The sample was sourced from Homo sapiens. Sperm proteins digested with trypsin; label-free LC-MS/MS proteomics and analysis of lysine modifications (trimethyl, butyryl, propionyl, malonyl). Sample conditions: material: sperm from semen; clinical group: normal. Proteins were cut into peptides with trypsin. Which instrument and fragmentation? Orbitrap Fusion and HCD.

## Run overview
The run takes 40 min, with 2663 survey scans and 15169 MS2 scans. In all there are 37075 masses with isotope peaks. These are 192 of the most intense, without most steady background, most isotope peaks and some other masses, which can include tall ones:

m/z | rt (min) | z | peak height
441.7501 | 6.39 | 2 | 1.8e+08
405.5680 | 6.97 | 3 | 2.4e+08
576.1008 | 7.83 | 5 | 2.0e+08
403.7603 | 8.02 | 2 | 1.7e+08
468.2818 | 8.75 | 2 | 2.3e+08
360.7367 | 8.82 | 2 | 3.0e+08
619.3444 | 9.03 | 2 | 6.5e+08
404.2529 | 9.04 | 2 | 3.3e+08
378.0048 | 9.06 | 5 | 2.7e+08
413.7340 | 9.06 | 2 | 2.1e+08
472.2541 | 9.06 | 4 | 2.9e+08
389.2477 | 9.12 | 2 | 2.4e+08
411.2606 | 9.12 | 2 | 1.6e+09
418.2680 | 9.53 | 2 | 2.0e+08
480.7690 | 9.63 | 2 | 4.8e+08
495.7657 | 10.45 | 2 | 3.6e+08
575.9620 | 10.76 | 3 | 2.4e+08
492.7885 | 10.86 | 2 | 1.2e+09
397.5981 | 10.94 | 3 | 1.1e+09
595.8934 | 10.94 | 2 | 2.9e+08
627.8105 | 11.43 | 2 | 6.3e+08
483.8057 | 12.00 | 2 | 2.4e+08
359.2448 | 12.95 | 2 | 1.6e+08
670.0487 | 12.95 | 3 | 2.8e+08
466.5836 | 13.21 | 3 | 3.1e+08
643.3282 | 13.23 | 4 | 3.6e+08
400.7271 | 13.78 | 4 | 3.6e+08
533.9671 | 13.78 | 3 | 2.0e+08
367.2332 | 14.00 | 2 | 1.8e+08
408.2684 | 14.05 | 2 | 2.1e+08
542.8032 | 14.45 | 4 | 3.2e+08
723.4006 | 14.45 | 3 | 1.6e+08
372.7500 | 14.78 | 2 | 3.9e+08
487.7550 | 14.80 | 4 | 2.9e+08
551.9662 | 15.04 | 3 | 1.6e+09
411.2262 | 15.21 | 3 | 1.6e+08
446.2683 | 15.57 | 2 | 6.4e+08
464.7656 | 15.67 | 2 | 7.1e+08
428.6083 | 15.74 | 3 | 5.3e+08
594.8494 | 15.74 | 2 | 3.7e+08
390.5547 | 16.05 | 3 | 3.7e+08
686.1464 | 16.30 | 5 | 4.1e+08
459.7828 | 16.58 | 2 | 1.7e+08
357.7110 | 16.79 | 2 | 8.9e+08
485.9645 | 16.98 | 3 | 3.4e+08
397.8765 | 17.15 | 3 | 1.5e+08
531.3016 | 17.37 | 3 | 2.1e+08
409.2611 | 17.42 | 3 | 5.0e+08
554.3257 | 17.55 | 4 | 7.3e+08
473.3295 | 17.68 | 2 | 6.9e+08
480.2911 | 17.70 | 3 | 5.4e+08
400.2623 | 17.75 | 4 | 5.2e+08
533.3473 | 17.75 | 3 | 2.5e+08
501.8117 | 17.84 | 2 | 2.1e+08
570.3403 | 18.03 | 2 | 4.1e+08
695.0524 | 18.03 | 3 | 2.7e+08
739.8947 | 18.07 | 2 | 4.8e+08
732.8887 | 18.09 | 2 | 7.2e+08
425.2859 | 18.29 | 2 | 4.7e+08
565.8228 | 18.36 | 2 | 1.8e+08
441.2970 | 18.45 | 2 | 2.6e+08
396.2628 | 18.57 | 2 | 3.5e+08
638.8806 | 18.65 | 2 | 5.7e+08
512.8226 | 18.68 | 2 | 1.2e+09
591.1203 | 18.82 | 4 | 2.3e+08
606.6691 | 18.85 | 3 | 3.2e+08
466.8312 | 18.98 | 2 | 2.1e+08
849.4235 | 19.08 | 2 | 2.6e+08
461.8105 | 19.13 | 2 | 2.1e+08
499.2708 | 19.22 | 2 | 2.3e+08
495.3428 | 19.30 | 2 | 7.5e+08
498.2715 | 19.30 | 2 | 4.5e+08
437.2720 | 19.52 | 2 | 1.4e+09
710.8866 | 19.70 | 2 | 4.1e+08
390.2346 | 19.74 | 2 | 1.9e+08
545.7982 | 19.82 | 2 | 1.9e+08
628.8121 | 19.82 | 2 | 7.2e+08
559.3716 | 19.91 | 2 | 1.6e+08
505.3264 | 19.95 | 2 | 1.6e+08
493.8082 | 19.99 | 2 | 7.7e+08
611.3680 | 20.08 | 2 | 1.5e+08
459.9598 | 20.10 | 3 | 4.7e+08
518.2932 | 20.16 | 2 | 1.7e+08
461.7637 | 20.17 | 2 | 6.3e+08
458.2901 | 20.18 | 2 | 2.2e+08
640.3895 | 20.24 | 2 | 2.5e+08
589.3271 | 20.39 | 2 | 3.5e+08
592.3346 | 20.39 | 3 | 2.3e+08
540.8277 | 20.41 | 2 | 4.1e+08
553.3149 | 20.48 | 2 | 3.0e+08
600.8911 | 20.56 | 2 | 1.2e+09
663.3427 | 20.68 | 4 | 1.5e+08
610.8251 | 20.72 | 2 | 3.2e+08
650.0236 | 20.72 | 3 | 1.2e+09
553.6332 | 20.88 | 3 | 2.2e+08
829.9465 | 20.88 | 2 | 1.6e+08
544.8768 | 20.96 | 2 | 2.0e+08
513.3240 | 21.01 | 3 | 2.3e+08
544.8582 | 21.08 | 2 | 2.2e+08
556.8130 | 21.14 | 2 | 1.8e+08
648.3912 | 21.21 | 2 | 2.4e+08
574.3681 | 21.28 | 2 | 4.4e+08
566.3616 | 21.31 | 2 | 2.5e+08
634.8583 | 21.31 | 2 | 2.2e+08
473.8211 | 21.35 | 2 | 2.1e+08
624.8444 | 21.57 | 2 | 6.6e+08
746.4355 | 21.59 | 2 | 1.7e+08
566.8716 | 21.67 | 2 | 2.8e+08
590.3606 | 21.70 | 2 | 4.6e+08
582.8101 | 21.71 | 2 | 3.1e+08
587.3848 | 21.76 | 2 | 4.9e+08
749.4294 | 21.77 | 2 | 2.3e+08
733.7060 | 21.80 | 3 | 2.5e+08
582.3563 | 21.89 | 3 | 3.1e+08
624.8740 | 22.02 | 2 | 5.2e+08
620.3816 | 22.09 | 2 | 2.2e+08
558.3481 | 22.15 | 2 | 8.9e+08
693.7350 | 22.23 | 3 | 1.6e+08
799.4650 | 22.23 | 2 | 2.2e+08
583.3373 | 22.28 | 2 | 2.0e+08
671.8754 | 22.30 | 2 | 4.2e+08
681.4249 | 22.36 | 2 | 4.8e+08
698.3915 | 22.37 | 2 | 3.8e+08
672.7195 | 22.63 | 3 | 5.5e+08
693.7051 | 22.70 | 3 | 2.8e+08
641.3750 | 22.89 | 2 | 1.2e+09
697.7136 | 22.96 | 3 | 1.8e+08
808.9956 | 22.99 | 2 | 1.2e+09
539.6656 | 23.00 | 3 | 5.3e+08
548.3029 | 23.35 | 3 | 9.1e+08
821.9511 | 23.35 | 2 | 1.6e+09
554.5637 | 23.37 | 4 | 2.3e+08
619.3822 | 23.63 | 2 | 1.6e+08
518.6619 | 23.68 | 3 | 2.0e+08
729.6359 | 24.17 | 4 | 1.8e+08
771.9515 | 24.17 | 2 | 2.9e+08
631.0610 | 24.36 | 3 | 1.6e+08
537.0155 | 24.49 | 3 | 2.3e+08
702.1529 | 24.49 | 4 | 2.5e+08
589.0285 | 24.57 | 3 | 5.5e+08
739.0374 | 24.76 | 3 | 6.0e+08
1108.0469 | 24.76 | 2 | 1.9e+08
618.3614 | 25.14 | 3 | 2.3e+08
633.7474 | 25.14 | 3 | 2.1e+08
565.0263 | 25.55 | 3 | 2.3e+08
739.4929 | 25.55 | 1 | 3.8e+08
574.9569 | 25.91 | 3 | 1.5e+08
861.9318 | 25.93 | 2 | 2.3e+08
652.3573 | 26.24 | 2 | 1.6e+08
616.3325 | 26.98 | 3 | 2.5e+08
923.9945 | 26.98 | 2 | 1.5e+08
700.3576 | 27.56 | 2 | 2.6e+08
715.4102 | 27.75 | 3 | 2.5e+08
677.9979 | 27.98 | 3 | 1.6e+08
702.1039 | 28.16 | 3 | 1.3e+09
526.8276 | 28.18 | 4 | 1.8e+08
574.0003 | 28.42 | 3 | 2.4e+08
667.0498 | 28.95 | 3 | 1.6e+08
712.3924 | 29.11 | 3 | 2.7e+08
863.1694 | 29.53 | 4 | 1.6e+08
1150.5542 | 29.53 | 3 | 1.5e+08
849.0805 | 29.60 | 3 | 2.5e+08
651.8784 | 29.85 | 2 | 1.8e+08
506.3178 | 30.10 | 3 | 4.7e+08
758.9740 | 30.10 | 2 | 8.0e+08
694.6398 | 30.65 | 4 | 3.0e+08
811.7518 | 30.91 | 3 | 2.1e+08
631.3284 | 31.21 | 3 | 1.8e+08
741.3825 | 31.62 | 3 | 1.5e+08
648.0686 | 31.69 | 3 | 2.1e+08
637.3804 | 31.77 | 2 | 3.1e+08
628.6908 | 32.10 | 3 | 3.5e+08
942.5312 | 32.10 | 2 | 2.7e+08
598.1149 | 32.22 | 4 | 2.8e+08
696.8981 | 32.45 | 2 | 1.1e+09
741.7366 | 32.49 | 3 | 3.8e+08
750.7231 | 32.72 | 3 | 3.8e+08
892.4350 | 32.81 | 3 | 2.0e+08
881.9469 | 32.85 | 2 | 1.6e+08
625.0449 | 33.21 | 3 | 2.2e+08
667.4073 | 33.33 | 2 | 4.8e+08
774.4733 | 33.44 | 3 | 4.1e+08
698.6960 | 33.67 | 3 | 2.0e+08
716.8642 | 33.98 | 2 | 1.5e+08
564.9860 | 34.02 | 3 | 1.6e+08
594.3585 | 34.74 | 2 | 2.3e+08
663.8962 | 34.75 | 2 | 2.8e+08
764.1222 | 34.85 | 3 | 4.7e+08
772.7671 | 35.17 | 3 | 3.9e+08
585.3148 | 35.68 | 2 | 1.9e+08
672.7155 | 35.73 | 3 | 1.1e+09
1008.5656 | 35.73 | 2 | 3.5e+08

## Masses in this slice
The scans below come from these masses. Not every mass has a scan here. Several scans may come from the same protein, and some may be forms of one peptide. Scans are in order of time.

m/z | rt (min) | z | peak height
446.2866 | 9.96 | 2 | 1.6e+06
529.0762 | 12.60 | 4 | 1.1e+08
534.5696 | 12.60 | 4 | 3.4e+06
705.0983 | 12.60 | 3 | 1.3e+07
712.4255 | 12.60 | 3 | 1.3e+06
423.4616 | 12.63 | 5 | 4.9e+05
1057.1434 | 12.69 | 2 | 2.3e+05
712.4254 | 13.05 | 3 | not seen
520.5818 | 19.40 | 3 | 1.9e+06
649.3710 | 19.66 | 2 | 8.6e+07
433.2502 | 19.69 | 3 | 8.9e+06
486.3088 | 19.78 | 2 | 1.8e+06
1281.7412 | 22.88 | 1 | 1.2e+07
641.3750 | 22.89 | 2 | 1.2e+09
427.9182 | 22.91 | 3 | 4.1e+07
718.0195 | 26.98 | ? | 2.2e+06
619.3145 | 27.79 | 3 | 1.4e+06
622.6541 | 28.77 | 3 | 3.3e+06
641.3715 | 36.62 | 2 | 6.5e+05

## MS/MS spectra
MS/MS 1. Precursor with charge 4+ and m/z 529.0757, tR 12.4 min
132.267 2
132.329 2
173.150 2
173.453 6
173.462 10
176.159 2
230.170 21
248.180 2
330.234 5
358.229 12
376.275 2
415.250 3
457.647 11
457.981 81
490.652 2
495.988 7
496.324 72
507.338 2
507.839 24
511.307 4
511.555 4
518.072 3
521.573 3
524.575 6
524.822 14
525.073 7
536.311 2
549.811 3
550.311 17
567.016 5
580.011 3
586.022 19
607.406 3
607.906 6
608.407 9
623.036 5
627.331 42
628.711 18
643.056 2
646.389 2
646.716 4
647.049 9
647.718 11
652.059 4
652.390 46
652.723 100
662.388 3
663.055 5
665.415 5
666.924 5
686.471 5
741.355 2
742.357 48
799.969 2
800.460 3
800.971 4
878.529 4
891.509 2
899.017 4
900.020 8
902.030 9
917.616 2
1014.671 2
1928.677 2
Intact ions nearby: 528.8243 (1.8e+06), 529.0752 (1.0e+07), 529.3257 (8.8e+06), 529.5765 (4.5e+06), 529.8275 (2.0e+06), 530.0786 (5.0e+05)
Labelled peaks:
y1 +K[TMT6plex]	376.275
y4 +PSK[TMT6plex]	917.616
y5 +P	1014.671
y5^2	507.839
y6^2 +K[TMT6plex]	686.471
y6^3	457.981
y7^3 +D	496.324
y9^3 +PD	567.016
y10^2 +G	878.529
y10^3	586.022
b1 +[TMT6plex]-Q	358.229
b2 +G	415.250
b4 +PD	627.331
b5 +D	742.357
b6^2 +K[TMT6plex]	550.311
b10^3	580.011
a1	330.234
prec-18^4	524.575
prec-17^4	524.822
whole tag	230.170
prec-17^4 13C	525.073
Candidate sequences:
1. [TMT6plex]-QGPDDK[TMT6plex]PPSK[TMT6plex]K[TMT6plex] (99%)
Protein: A-kinase anchor protein 3 (AKAP3, O75969)

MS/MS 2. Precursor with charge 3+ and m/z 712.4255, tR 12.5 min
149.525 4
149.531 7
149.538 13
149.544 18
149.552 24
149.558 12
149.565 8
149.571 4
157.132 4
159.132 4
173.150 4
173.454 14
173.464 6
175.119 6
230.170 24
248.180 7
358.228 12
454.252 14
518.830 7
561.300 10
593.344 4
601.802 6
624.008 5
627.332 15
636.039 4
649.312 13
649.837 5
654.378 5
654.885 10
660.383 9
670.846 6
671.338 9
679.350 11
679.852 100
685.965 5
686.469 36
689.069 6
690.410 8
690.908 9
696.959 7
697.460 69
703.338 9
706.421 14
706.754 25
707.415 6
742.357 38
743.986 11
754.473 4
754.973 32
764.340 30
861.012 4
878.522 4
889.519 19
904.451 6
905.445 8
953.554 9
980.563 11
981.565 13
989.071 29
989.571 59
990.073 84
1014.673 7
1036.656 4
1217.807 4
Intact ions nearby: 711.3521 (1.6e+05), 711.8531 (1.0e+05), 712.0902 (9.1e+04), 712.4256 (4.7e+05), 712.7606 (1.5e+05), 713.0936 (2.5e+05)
Against scan 1, the neutral mass is about 21.98 Da heavier. Recurring here: that scan's b1, b4, y5 and y6^2. Moved by the same mass, divided by the ion's charge: scan 1's b5 to 764.340, b6^2 to 561.300, y10^2 to 889.519.
Labelled peaks:
y5	1014.673
y6^2 +K[TMT6plex]	686.469
y7^2 +D[Cation:Na]	754.973
y9^2 +PD	861.012
y10^2 +G	889.519
b1 +[TMT6plex]-Q	358.228
b4 +GPD	627.332
b5 +D[Cation:Na]	764.340
b6^2 +K[TMT6plex]	561.300
b8-17^2	649.837
prec-18^3	706.421
prec-17^3	706.754
whole tag	230.170
Candidate sequences:
1. [TMT6plex]-QGPDDK[TMT6plex]PPSK[TMT6plex]K[TMT6plex] with a sodium ion in place of a proton (+21.982 Da); the site is not settled (90%)
Protein: A-kinase anchor protein 3 (AKAP3, O75969)

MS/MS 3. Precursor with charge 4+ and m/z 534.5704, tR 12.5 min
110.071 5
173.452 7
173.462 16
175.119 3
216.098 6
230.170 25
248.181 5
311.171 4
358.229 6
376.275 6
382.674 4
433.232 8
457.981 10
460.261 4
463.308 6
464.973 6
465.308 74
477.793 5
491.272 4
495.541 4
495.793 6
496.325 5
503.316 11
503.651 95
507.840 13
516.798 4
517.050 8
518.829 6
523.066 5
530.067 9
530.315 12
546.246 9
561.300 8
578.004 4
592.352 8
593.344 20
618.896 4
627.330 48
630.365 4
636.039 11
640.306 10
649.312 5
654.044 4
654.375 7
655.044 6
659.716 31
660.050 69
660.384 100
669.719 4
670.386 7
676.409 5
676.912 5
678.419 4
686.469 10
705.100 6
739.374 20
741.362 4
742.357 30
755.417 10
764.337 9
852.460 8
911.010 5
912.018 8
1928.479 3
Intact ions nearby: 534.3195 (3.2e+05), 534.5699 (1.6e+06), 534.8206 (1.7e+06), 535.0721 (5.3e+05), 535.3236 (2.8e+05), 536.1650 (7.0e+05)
Labelled peaks:
y1 +K[TMT6plex]	376.275
y5^2	507.840
y6^2 +K[TMT6plex]	686.469
y6^3	457.981
y7^3 +D	496.325
b1 +[TMT6plex]-Q	358.229
b4 +GPD[Cation:Na]	649.312
b5 +D	764.337
b6^2 +K[TMT6plex]	561.300
prec-18^4	530.067
prec-17^4	530.315
whole tag	230.170
Candidate sequences:
1. [TMT6plex]-QGPDDK[TMT6plex]PPSK[TMT6plex]K[TMT6plex] with a sodium ion in place of a proton (+21.982 Da); the site is not settled (40%)
Protein: A-kinase anchor protein 3 (AKAP3, O75969), if the peptide is right

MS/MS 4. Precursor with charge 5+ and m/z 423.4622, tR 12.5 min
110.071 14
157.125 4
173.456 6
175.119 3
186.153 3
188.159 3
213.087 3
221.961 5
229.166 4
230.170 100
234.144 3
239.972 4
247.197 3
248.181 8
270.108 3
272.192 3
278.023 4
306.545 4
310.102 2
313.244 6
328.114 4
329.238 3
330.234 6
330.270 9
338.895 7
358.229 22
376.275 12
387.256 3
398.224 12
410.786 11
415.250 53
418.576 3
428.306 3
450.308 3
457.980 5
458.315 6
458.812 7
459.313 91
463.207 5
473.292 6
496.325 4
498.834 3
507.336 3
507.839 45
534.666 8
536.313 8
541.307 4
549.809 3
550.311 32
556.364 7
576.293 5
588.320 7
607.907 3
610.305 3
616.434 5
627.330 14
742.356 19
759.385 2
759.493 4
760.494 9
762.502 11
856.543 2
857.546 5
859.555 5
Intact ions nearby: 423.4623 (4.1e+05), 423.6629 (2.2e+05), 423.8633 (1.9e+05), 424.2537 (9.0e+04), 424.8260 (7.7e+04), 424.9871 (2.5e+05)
The same neutral mass as scan 1, at another charge and at about the same time. Shared peaks include that scan's b2, b4, b5, b6^2, y1, y5^2, y6^3 and y7^3.
Labelled peaks:
y1 +K[TMT6plex]	376.275
y3^2 +SK[TMT6plex]	410.786
y4^2 +P	459.313
y4^3	306.545
y5^2 +P	507.839
y5^3	338.895
y6^3 +K[TMT6plex]	457.980
y7^3 +D	496.325
y8^3 +D	534.666
b1 +[TMT6plex]-Q	358.229
b2 +G	415.250
b4 +PD	627.330
b5 +D	742.356
b6^2 +K[TMT6plex]	550.311
y4-18^2	450.308
y5-18^2	498.834
b2-17	398.224
b4-17	610.305
b6-18^2	541.307
a1	330.234
a2	387.256
PD internal	213.087
GPD internal	270.108
PDD internal	328.114
DK[TMT6plex] internal	473.292
DDK[TMT6plex] internal	588.320
whole tag	230.170
y6^3 13C	458.315
Candidate sequences:
1. [TMT6plex]-QGPDDK[TMT6plex]PPSK[TMT6plex]K[TMT6plex] (99%)
Protein: A-kinase anchor protein 3 (AKAP3, O75969)

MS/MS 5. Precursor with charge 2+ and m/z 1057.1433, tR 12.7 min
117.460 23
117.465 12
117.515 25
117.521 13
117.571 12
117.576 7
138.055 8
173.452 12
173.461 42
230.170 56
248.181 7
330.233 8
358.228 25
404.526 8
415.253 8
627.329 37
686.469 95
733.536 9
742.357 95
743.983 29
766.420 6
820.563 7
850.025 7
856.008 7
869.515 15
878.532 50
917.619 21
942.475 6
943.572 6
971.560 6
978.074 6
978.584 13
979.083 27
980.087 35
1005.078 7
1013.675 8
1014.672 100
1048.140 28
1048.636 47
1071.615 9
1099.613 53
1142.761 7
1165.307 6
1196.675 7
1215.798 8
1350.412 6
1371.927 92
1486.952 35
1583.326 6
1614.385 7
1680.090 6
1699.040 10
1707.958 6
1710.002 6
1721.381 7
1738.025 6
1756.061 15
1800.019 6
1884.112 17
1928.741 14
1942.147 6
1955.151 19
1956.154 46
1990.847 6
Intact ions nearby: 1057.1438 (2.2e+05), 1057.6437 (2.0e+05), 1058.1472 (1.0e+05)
Same neutral mass as scan 1, in a different charge state and at about the same time. Recurring here: scan 1's b1, b2, b4, b5, y4, y5, y6^2 and y10^2.
Labelled peaks:
y2 +K[TMT6plex]K[TMT6plex]	733.536
y3 +S	820.563
y4 +P	917.619
y5 +P	1014.672
y6 +K[TMT6plex]	1371.927
y6^2	686.469
y7 +D	1486.952
y7^2	743.983
y9 +PD	1699.040
y9^2	850.025
y10 +G	1756.061
y10^2	878.532
b1 +[TMT6plex]-Q	358.228
b2 +G	415.253
b4 +PD	627.329
b5 +D	742.357
b6 +K[TMT6plex]	1099.613
b7 +P	1196.675
b10 +PSK[TMT6plex]	1738.025
b10^2	869.515
a1	330.233
a6	1071.615
prec-18^2	1048.140
prec-17^2	1048.636
whole tag	230.170
Candidate sequences:
1. [TMT6plex]-QGPDDK[TMT6plex]PPSK[TMT6plex]K[TMT6plex] (99%)
Protein: A-kinase anchor protein 3 (AKAP3, O75969)

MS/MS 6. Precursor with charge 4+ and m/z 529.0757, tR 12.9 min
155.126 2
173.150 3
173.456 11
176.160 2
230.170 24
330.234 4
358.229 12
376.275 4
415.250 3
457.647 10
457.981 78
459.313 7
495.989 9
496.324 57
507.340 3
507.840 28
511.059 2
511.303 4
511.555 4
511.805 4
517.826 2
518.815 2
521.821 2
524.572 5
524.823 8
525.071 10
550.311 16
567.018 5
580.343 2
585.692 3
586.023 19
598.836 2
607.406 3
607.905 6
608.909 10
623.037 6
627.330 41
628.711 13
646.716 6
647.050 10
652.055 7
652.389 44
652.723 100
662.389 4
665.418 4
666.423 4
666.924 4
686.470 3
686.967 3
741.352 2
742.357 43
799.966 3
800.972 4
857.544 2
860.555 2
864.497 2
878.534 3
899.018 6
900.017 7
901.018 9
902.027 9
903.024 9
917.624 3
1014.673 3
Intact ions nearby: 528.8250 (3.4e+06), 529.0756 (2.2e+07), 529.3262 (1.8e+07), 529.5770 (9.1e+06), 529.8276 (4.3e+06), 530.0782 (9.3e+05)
The same precursor as scan 1. Recurring here: that scan's y5, y5^2, y6^2, y6^3, y7^3, y9^3, y10^2 and y10^3.
Labelled peaks:
y1 +K[TMT6plex]	376.275
y4 +PSK[TMT6plex]	917.624
y4^2	459.313
y5 +P	1014.673
y5^2	507.840
y6^2 +K[TMT6plex]	686.470
y6^3	457.981
y7^3 +D	496.324
y9^3 +PD	567.018
y10^2 +G	878.534
y10^3	586.023
b1 +[TMT6plex]-Q	358.229
b2 +G	415.250
b4 +PD	627.330
b5 +D	742.357
b6^2 +K[TMT6plex]	550.311
b7^2 +P	598.836
a1	330.234
prec-18^4	524.572
prec-17^4	524.823
whole tag	230.170
prec-17^4 13C	525.071
y6^2 13C	686.967
Candidate sequences:
1. [TMT6plex]-QGPDDK[TMT6plex]PPSK[TMT6plex]K[TMT6plex] (99%)
Protein: A-kinase anchor protein 3 (AKAP3, O75969)

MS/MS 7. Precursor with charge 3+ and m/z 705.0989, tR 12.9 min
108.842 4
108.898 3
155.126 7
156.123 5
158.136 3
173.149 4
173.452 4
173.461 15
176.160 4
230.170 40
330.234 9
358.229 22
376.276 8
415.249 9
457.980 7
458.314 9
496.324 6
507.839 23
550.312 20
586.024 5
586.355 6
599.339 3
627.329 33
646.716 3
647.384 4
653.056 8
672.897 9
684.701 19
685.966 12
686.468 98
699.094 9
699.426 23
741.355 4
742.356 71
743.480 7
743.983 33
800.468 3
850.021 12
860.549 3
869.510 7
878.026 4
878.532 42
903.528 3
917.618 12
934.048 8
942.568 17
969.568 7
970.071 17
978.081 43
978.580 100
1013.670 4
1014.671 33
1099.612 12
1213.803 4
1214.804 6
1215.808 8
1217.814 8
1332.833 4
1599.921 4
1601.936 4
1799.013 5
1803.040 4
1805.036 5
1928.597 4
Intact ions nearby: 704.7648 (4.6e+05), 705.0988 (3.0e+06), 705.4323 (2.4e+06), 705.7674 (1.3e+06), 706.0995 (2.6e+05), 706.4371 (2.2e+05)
The same neutral mass as scan 4, at another charge and at about the same time. Recurring here: scan 4's b1, b2, b4, b5, b6^2, y1 and y5^2.
Labelled peaks:
y1 +K[TMT6plex]	376.276
y4 +PSK[TMT6plex]	917.618
y5 +P	1014.671
y5^2	507.839
y6^2 +K[TMT6plex]	686.468
y7^2 +D	743.983
y9^2 +PD	850.021
y10^2 +G	878.532
y10^3	586.024
b1 +[TMT6plex]-Q	358.229
b2 +G	415.249
b4 +PD	627.329
b5 +D	742.356
b6 +K[TMT6plex]	1099.612
b6^2	550.312
b10^2	869.510
a1	330.234
a4	599.339
prec-18^3	699.094
prec-17^3	699.426
whole tag	230.170
y10^3 13C	586.355
Candidate sequences:
1. [TMT6plex]-QGPDDK[TMT6plex]PPSK[TMT6plex]K[TMT6plex] (99%)
Protein: A-kinase anchor protein 3 (AKAP3, O75969)

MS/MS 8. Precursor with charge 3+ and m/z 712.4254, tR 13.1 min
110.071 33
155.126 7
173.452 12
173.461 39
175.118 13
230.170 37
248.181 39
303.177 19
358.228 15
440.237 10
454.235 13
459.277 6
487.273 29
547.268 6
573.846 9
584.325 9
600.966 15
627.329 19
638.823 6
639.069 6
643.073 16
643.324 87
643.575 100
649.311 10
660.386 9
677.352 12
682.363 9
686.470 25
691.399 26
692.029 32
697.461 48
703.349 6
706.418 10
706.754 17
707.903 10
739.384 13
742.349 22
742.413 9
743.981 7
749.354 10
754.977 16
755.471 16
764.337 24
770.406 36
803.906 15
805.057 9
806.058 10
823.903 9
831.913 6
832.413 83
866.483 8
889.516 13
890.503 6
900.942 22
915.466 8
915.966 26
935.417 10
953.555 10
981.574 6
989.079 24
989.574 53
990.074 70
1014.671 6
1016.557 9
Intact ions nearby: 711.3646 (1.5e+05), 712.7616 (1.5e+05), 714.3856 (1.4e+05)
Labelled peaks:
y5	1014.671
y6^2 +K[TMT6plex]	686.470
y7^2 +D[Cation:Na]	754.977
y10^2 +GPD	889.516
b1 +[TMT6plex]-Q	358.228
b4 +GPD	627.329
b5 +D[Cation:Na]	764.337
prec-18^3	706.418
prec-17^3	706.754
whole tag	230.170
Candidate sequences:
1. [TMT6plex]-QGPDDK[TMT6plex]PPSK[TMT6plex]K[TMT6plex] and a sodium ion in place of a proton (+21.982 Da), position not fixed by the fragments (40%)
Protein: A-kinase anchor protein 3 (AKAP3, O75969), if the peptide is right

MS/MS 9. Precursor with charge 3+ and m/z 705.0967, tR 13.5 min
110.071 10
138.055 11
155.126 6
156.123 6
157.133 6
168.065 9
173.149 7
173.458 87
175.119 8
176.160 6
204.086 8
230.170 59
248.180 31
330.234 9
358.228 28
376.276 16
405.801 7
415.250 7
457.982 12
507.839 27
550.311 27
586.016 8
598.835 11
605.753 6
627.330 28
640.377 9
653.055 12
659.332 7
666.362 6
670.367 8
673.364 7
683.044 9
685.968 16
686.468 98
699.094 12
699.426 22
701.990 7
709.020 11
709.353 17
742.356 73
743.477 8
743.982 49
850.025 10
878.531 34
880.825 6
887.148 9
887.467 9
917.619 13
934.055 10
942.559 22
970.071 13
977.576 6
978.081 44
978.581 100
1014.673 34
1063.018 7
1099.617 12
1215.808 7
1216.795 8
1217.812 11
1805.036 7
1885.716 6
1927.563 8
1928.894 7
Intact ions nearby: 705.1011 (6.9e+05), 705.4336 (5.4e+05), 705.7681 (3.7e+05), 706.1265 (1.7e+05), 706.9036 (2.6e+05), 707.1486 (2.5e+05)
Same neutral mass as scan 5, at another charge. Shared peaks include scan 5's b5, b6, y4, y5, y6^2, y7^2, y9^2 and y10^2.
Labelled peaks:
y1 +K[TMT6plex]	376.276
y4 +PSK[TMT6plex]	917.619
y5 +P	1014.673
y5^2	507.839
y6^2 +K[TMT6plex]	686.468
y7^2 +D	743.982
y9^2 +PD	850.025
y10^2 +G	878.531
b1 +[TMT6plex]-Q	358.228
b2 +G	415.250
b4 +PD	627.330
b5 +D	742.356
b6 +K[TMT6plex]	1099.617
b6^2	550.311
b7^2 +P	598.835
a1	330.234
prec-18^3	699.094
prec-17^3	699.426
whole tag	230.170
Candidate sequences:
1. [TMT6plex]-QGPDDK[TMT6plex]PPSK[TMT6plex]K[TMT6plex] (99%)
Protein: A-kinase anchor protein 3 (AKAP3, O75969)

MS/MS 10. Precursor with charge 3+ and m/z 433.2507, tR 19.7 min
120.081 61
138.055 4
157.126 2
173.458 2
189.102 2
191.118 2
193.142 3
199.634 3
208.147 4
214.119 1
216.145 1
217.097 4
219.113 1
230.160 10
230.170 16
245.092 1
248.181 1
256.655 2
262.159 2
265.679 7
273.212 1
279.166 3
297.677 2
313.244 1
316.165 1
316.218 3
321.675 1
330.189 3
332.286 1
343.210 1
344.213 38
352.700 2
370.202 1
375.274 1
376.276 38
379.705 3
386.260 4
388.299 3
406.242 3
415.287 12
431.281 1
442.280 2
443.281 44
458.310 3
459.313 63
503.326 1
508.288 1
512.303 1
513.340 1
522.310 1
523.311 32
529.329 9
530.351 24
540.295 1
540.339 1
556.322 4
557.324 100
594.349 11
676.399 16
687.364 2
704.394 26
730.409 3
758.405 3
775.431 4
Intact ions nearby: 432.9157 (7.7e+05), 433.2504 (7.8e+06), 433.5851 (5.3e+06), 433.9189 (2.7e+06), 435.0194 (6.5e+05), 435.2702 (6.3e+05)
Labelled peaks:
y1 +K[TMT6plex]	376.276
y2 +M[Oxidation]	523.311
y2^2	262.159
y3 +A	594.349
y3^2	297.677
b1 +[TMT6plex]-N	344.213
b2 +V	443.281
b3 +N	557.324
b4 +F	704.394
b5 +A	775.431
y2-64	459.313
y2-64^2	230.160
y3-64	530.351
y3-64^2	265.679
b3-17	540.295
b4-17	687.364
b5-17	758.405
a1	316.218
a2	415.287
a3	529.329
a4	676.399
FA-28 internal	191.118
VN internal	214.119
FA internal	219.113
Imm-F	120.081
whole tag	230.170
Candidate sequences:
1. [TMT6plex]-NVNFAM[Oxidation]K[TMT6plex] (99%)
Protein: A-kinase anchor protein 3 (AKAP3, O75969)

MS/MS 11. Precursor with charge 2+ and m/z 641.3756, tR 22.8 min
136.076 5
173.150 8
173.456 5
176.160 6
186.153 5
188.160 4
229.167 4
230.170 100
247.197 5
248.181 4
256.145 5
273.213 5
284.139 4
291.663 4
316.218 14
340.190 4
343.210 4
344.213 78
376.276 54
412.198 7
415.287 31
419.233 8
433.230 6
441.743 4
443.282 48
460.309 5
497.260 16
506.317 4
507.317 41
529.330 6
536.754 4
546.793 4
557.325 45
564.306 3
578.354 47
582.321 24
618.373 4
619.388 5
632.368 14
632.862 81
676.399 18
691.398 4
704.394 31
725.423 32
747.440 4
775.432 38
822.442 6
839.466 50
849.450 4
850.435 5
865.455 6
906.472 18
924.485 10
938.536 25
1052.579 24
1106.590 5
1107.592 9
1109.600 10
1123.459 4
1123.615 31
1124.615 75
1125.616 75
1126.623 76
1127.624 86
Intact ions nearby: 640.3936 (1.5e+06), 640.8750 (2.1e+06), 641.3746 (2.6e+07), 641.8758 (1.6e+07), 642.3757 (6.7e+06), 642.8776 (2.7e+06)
Relative to scan 10, this peptide measures about 15.99 Da lighter. Recurring here: scan 10's b1, b2, b3, b4, b5 and y1. Shifted by that mass: that scan's y2 to 507.317, y3 to 578.354.
Labelled peaks:
y1 +K[TMT6plex]	376.276
y2 +M	507.317
y3 +A	578.354
y4 +F	725.423
y5 +N	839.466
y6 +V	938.536
b1 +[TMT6plex]-N	344.213
b2 +V	443.282
b3 +N	557.325
b4 +F	704.394
b5 +A	775.432
b6 +M	906.472
y5-17	822.442
a1	316.218
a2	415.287
a3	529.330
a4	676.399
a5	747.440
prec-18^2	632.368
prec-17^2	632.862
whole tag	230.170
Candidate sequences:
1. [TMT6plex]-NVNFAMK[TMT6plex] (99%)
Protein: A-kinase anchor protein 3 (AKAP3, O75969)

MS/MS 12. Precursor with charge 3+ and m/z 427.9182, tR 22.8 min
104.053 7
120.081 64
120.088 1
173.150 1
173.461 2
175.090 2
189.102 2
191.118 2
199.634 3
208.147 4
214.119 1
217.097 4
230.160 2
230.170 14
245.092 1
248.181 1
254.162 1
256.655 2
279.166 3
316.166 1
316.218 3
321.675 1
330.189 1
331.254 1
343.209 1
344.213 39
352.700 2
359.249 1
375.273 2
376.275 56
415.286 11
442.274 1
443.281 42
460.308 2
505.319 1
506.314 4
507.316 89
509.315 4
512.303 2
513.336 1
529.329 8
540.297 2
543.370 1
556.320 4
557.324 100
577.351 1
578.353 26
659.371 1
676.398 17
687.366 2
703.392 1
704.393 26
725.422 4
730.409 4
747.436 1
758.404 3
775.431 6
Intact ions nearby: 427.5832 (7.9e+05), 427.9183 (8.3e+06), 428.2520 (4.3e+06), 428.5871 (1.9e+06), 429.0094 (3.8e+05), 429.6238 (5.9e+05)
The same neutral mass as scan 11, at another charge and at about the same time. Shared peaks include that scan's b2, b3, b4, b5, y1, y2, y3 and y4.
Labelled peaks:
y1 +K[TMT6plex]	376.275
y2 +M	507.316
y2^2	254.162
y3 +A	578.353
y4 +F	725.422
b1 +[TMT6plex]-N	344.213
b2 +V	443.281
b3 +N	557.324
b4 +F	704.393
b5 +A	775.431
y1-17	359.249
b3-17	540.297
b4-17	687.366
b5-17	758.404
a1	316.218
a2	415.286
a3	529.329
a4	676.398
a5	747.436
VN internal	214.119
Imm-M	104.053
Imm-F	120.081
whole tag	230.170
Candidate sequences:
1. [TMT6plex]-NVNFAMK[TMT6plex] (99%)
Protein: A-kinase anchor protein 3 (AKAP3, O75969)

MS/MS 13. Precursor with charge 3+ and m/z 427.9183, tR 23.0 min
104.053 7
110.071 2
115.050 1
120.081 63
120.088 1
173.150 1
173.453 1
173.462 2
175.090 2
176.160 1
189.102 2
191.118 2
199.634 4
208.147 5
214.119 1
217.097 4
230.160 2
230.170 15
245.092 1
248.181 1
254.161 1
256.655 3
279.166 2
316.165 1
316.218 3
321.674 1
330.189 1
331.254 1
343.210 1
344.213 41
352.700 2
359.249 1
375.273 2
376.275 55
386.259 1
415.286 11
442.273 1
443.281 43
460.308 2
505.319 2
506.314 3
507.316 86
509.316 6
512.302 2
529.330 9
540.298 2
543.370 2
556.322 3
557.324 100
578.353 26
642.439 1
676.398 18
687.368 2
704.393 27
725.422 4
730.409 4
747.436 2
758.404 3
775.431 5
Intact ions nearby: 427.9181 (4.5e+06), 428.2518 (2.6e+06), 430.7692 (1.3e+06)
The same precursor as scan 12 and at about the same time. Shared peaks include that scan's b3, b4, b5, y1, y2, y2^2, y3 and y4.
Labelled peaks:
y1 +K[TMT6plex]	376.275
y2 +M	507.316
y2^2	254.161
y3 +A	578.353
y4 +F	725.422
b1 +[TMT6plex]-N	344.213
b2 +V	443.281
b3 +N	557.324
b4 +F	704.393
b5 +A	775.431
y1-17	359.249
b3-17	540.298
b4-17	687.368
b5-17	758.404
a1	316.218
a2	415.286
a3	529.330
a4	676.398
a5	747.436
VN internal	214.119
Imm-M	104.053
Imm-F	120.081
whole tag	230.170
Candidate sequences:
1. [TMT6plex]-NVNFAMK[TMT6plex] (99%)
Protein: A-kinase anchor protein 3 (AKAP3, O75969)

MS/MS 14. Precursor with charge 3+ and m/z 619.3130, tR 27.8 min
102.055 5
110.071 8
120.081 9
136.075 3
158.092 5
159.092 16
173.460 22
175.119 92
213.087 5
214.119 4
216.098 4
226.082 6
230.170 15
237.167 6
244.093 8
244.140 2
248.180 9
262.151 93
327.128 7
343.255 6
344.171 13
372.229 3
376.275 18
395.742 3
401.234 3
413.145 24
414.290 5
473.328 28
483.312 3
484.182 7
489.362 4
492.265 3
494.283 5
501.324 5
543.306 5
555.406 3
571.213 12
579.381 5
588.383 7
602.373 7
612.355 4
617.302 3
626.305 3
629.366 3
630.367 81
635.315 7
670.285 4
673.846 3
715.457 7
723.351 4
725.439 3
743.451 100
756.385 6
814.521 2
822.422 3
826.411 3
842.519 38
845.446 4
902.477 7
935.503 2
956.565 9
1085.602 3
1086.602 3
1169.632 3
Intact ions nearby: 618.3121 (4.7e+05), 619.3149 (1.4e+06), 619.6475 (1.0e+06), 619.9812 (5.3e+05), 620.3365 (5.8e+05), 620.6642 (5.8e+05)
Labelled peaks:
y1 +R	175.119
y2 +S	262.151
y3 +C[Trioxidation]	413.145
y4 +A	484.182
y5 +S	571.213
y6 +V	670.285
b1 +[TMT6plex]-I	343.255
b2 +A	414.290
b3 +S	501.324
b4 +E	630.367
b5 +L	743.451
b6 +V	842.519
b7 +N	956.565
b8 +E	1085.602
y1-17	158.092
y2-18	244.140
y6-17^2	327.128
b3-18	483.312
b4-18	612.355
b5-18	725.439
b9-17	1169.632
a3	473.328
a4	602.373
a5	715.457
a6	814.521
VN internal	214.119
NE-28 internal	216.098
NE-18 internal	226.082
NE internal	244.093
Imm-E	102.055
whole tag	230.170
b8 13C	1086.602
Candidate sequences:
1. [TMT6plex]-IASELVNETVSAC[Trioxidation]SR (90%)
Protein: A-kinase anchor protein 3 (AKAP3, O75969)

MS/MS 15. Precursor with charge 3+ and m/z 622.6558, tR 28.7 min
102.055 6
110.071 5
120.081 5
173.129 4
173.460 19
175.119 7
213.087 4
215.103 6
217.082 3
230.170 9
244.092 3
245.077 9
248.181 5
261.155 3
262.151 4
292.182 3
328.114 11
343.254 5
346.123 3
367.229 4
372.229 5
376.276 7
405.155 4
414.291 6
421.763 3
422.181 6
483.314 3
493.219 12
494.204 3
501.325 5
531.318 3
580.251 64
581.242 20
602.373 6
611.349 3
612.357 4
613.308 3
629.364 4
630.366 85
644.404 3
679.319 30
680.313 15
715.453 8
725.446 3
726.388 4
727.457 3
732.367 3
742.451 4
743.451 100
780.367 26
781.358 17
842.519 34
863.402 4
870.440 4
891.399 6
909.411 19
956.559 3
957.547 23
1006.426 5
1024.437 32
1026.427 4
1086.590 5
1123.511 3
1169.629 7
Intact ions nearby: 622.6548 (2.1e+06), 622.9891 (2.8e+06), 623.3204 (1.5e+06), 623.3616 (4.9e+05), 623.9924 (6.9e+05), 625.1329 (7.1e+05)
Relative to scan 14, this peptide measures about 10.03 Da heavier. The peaks in common include that scan's b1, b2, b3, b4, b5, b6, y1 and y2.
Labelled peaks:
y1 +R	175.119
y2 +S	262.151
y3 +C[Carbamidomethyl]	422.181
y4 +A	493.219
y5 +S	580.251
y6 +V	679.319
y7 +T	780.367
y8 +E	909.411
y9 +N[Deamidated]	1024.437
y10 +V	1123.511
b1 +[TMT6plex]-I	343.254
b2 +A	414.291
b3 +S	501.325
b4 +E	630.366
b5 +L	743.451
b6 +V	842.519
b7 +N[Deamidated]	957.547
b8 +E	1086.590
y3-17	405.155
y8-18	891.399
y9-18	1006.426
b3-18	483.314
b4-18	612.357
b5-18	725.446
b9-18	1169.629
a4	602.373
a5	715.453
VN[Deamidated] internal	215.103
SE internal	217.082
N[Deamidated]E internal	245.077
N[Deamidated]ET-18 internal	328.114
N[Deamidated]ET internal	346.123
Imm-E	102.055
whole tag	230.170
Candidate sequences:
1. [TMT6plex]-IASELVN[Deamidated]ETVSAC[Carbamidomethyl]SR (99%)
Protein: A-kinase anchor protein 3 (AKAP3, O75969)

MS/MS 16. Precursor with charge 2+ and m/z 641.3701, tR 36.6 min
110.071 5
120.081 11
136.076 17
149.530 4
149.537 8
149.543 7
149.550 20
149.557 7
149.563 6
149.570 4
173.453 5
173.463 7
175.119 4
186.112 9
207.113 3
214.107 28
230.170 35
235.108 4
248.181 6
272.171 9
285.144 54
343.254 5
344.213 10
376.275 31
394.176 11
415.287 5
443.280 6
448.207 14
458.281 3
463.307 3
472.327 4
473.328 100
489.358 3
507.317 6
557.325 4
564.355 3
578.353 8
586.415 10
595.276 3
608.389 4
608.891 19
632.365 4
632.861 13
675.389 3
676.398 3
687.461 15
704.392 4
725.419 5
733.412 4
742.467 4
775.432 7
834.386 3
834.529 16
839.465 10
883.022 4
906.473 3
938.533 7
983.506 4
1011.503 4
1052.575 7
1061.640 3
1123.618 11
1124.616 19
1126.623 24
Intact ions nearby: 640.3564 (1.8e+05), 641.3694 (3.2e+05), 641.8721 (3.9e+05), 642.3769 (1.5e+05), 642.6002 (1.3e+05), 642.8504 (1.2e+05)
Same neutral mass as scan 12, in a different charge state, but 14 min later. Recurring here: that scan's b2, b3, b4, b5, y1, y2, y3 and y4.
Labelled peaks:
y1 +K[TMT6plex]	376.275
y2 +M	507.317
y3 +A	578.353
y4 +F	725.419
y5 +N	839.465
y6 +V	938.533
b1 +[TMT6plex]-N	344.213
b2 +V	443.280
b3 +N	557.325
b4 +F	704.392
b5 +A	775.432
b6 +M	906.473
a2	415.287
a4	676.398
prec-18^2	632.365
prec-17^2	632.861
Imm-F	120.081
whole tag	230.170
Candidate sequences:
1. [TMT6plex]-NVNFAMK[TMT6plex] (90%)
Protein: A-kinase anchor protein 3 (AKAP3, O75969)

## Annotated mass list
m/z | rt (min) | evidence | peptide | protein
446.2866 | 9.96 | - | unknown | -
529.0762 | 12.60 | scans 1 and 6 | [TMT6plex]-QGPDDK[TMT6plex]PPSK[TMT6plex]K[TMT6plex] | AKAP3
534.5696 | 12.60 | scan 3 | [TMT6plex]-QGPDDK[TMT6plex]PPSK[TMT6plex]K[TMT6plex] with a sodium ion in place of a proton (+21.982 Da); the site is not settled (only a guess) | AKAP3, if the peptide is right
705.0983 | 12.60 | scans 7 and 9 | [TMT6plex]-QGPDDK[TMT6plex]PPSK[TMT6plex]K[TMT6plex] | AKAP3
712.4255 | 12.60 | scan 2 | [TMT6plex]-QGPDDK[TMT6plex]PPSK[TMT6plex]K[TMT6plex], carrying a sodium ion in place of a proton (+21.982 Da) at an undetermined site | AKAP3
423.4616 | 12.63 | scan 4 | [TMT6plex]-QGPDDK[TMT6plex]PPSK[TMT6plex]K[TMT6plex] | AKAP3
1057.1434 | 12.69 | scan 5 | [TMT6plex]-QGPDDK[TMT6plex]PPSK[TMT6plex]K[TMT6plex] | AKAP3
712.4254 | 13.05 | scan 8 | [TMT6plex]-QGPDDK[TMT6plex]PPSK[TMT6plex]K[TMT6plex] + a sodium ion in place of a proton (+21.982 Da) (site open) (only a guess) | AKAP3, if the peptide is right
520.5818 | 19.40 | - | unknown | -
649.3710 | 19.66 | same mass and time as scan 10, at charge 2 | [TMT6plex]-NVNFAM[Oxidation]K[TMT6plex] | AKAP3
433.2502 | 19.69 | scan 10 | [TMT6plex]-NVNFAM[Oxidation]K[TMT6plex] | AKAP3
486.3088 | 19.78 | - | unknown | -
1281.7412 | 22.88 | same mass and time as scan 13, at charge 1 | [TMT6plex]-NVNFAMK[TMT6plex] | AKAP3
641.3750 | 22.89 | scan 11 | [TMT6plex]-NVNFAMK[TMT6plex] | AKAP3
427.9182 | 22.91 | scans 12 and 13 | [TMT6plex]-NVNFAMK[TMT6plex] | AKAP3
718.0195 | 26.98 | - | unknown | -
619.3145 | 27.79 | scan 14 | [TMT6plex]-IASELVNETVSAC[Trioxidation]SR | AKAP3
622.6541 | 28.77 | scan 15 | [TMT6plex]-IASELVN[Deamidated]ETVSAC[Carbamidomethyl]SR | AKAP3
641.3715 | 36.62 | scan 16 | [TMT6plex]-NVNFAMK[TMT6plex] | AKAP3

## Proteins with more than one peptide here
- Scans 1, 2, 4, 5, 6, 7, 9, 10, 11, 12, 13, 14, 15 and 16: 3 peptides of A-kinase anchor protein 3 (AKAP3, O75969). These scans cover residues 174-188, 228-238 and 419-425 of its 853 residues. Scans 3 and 8 may belong here too.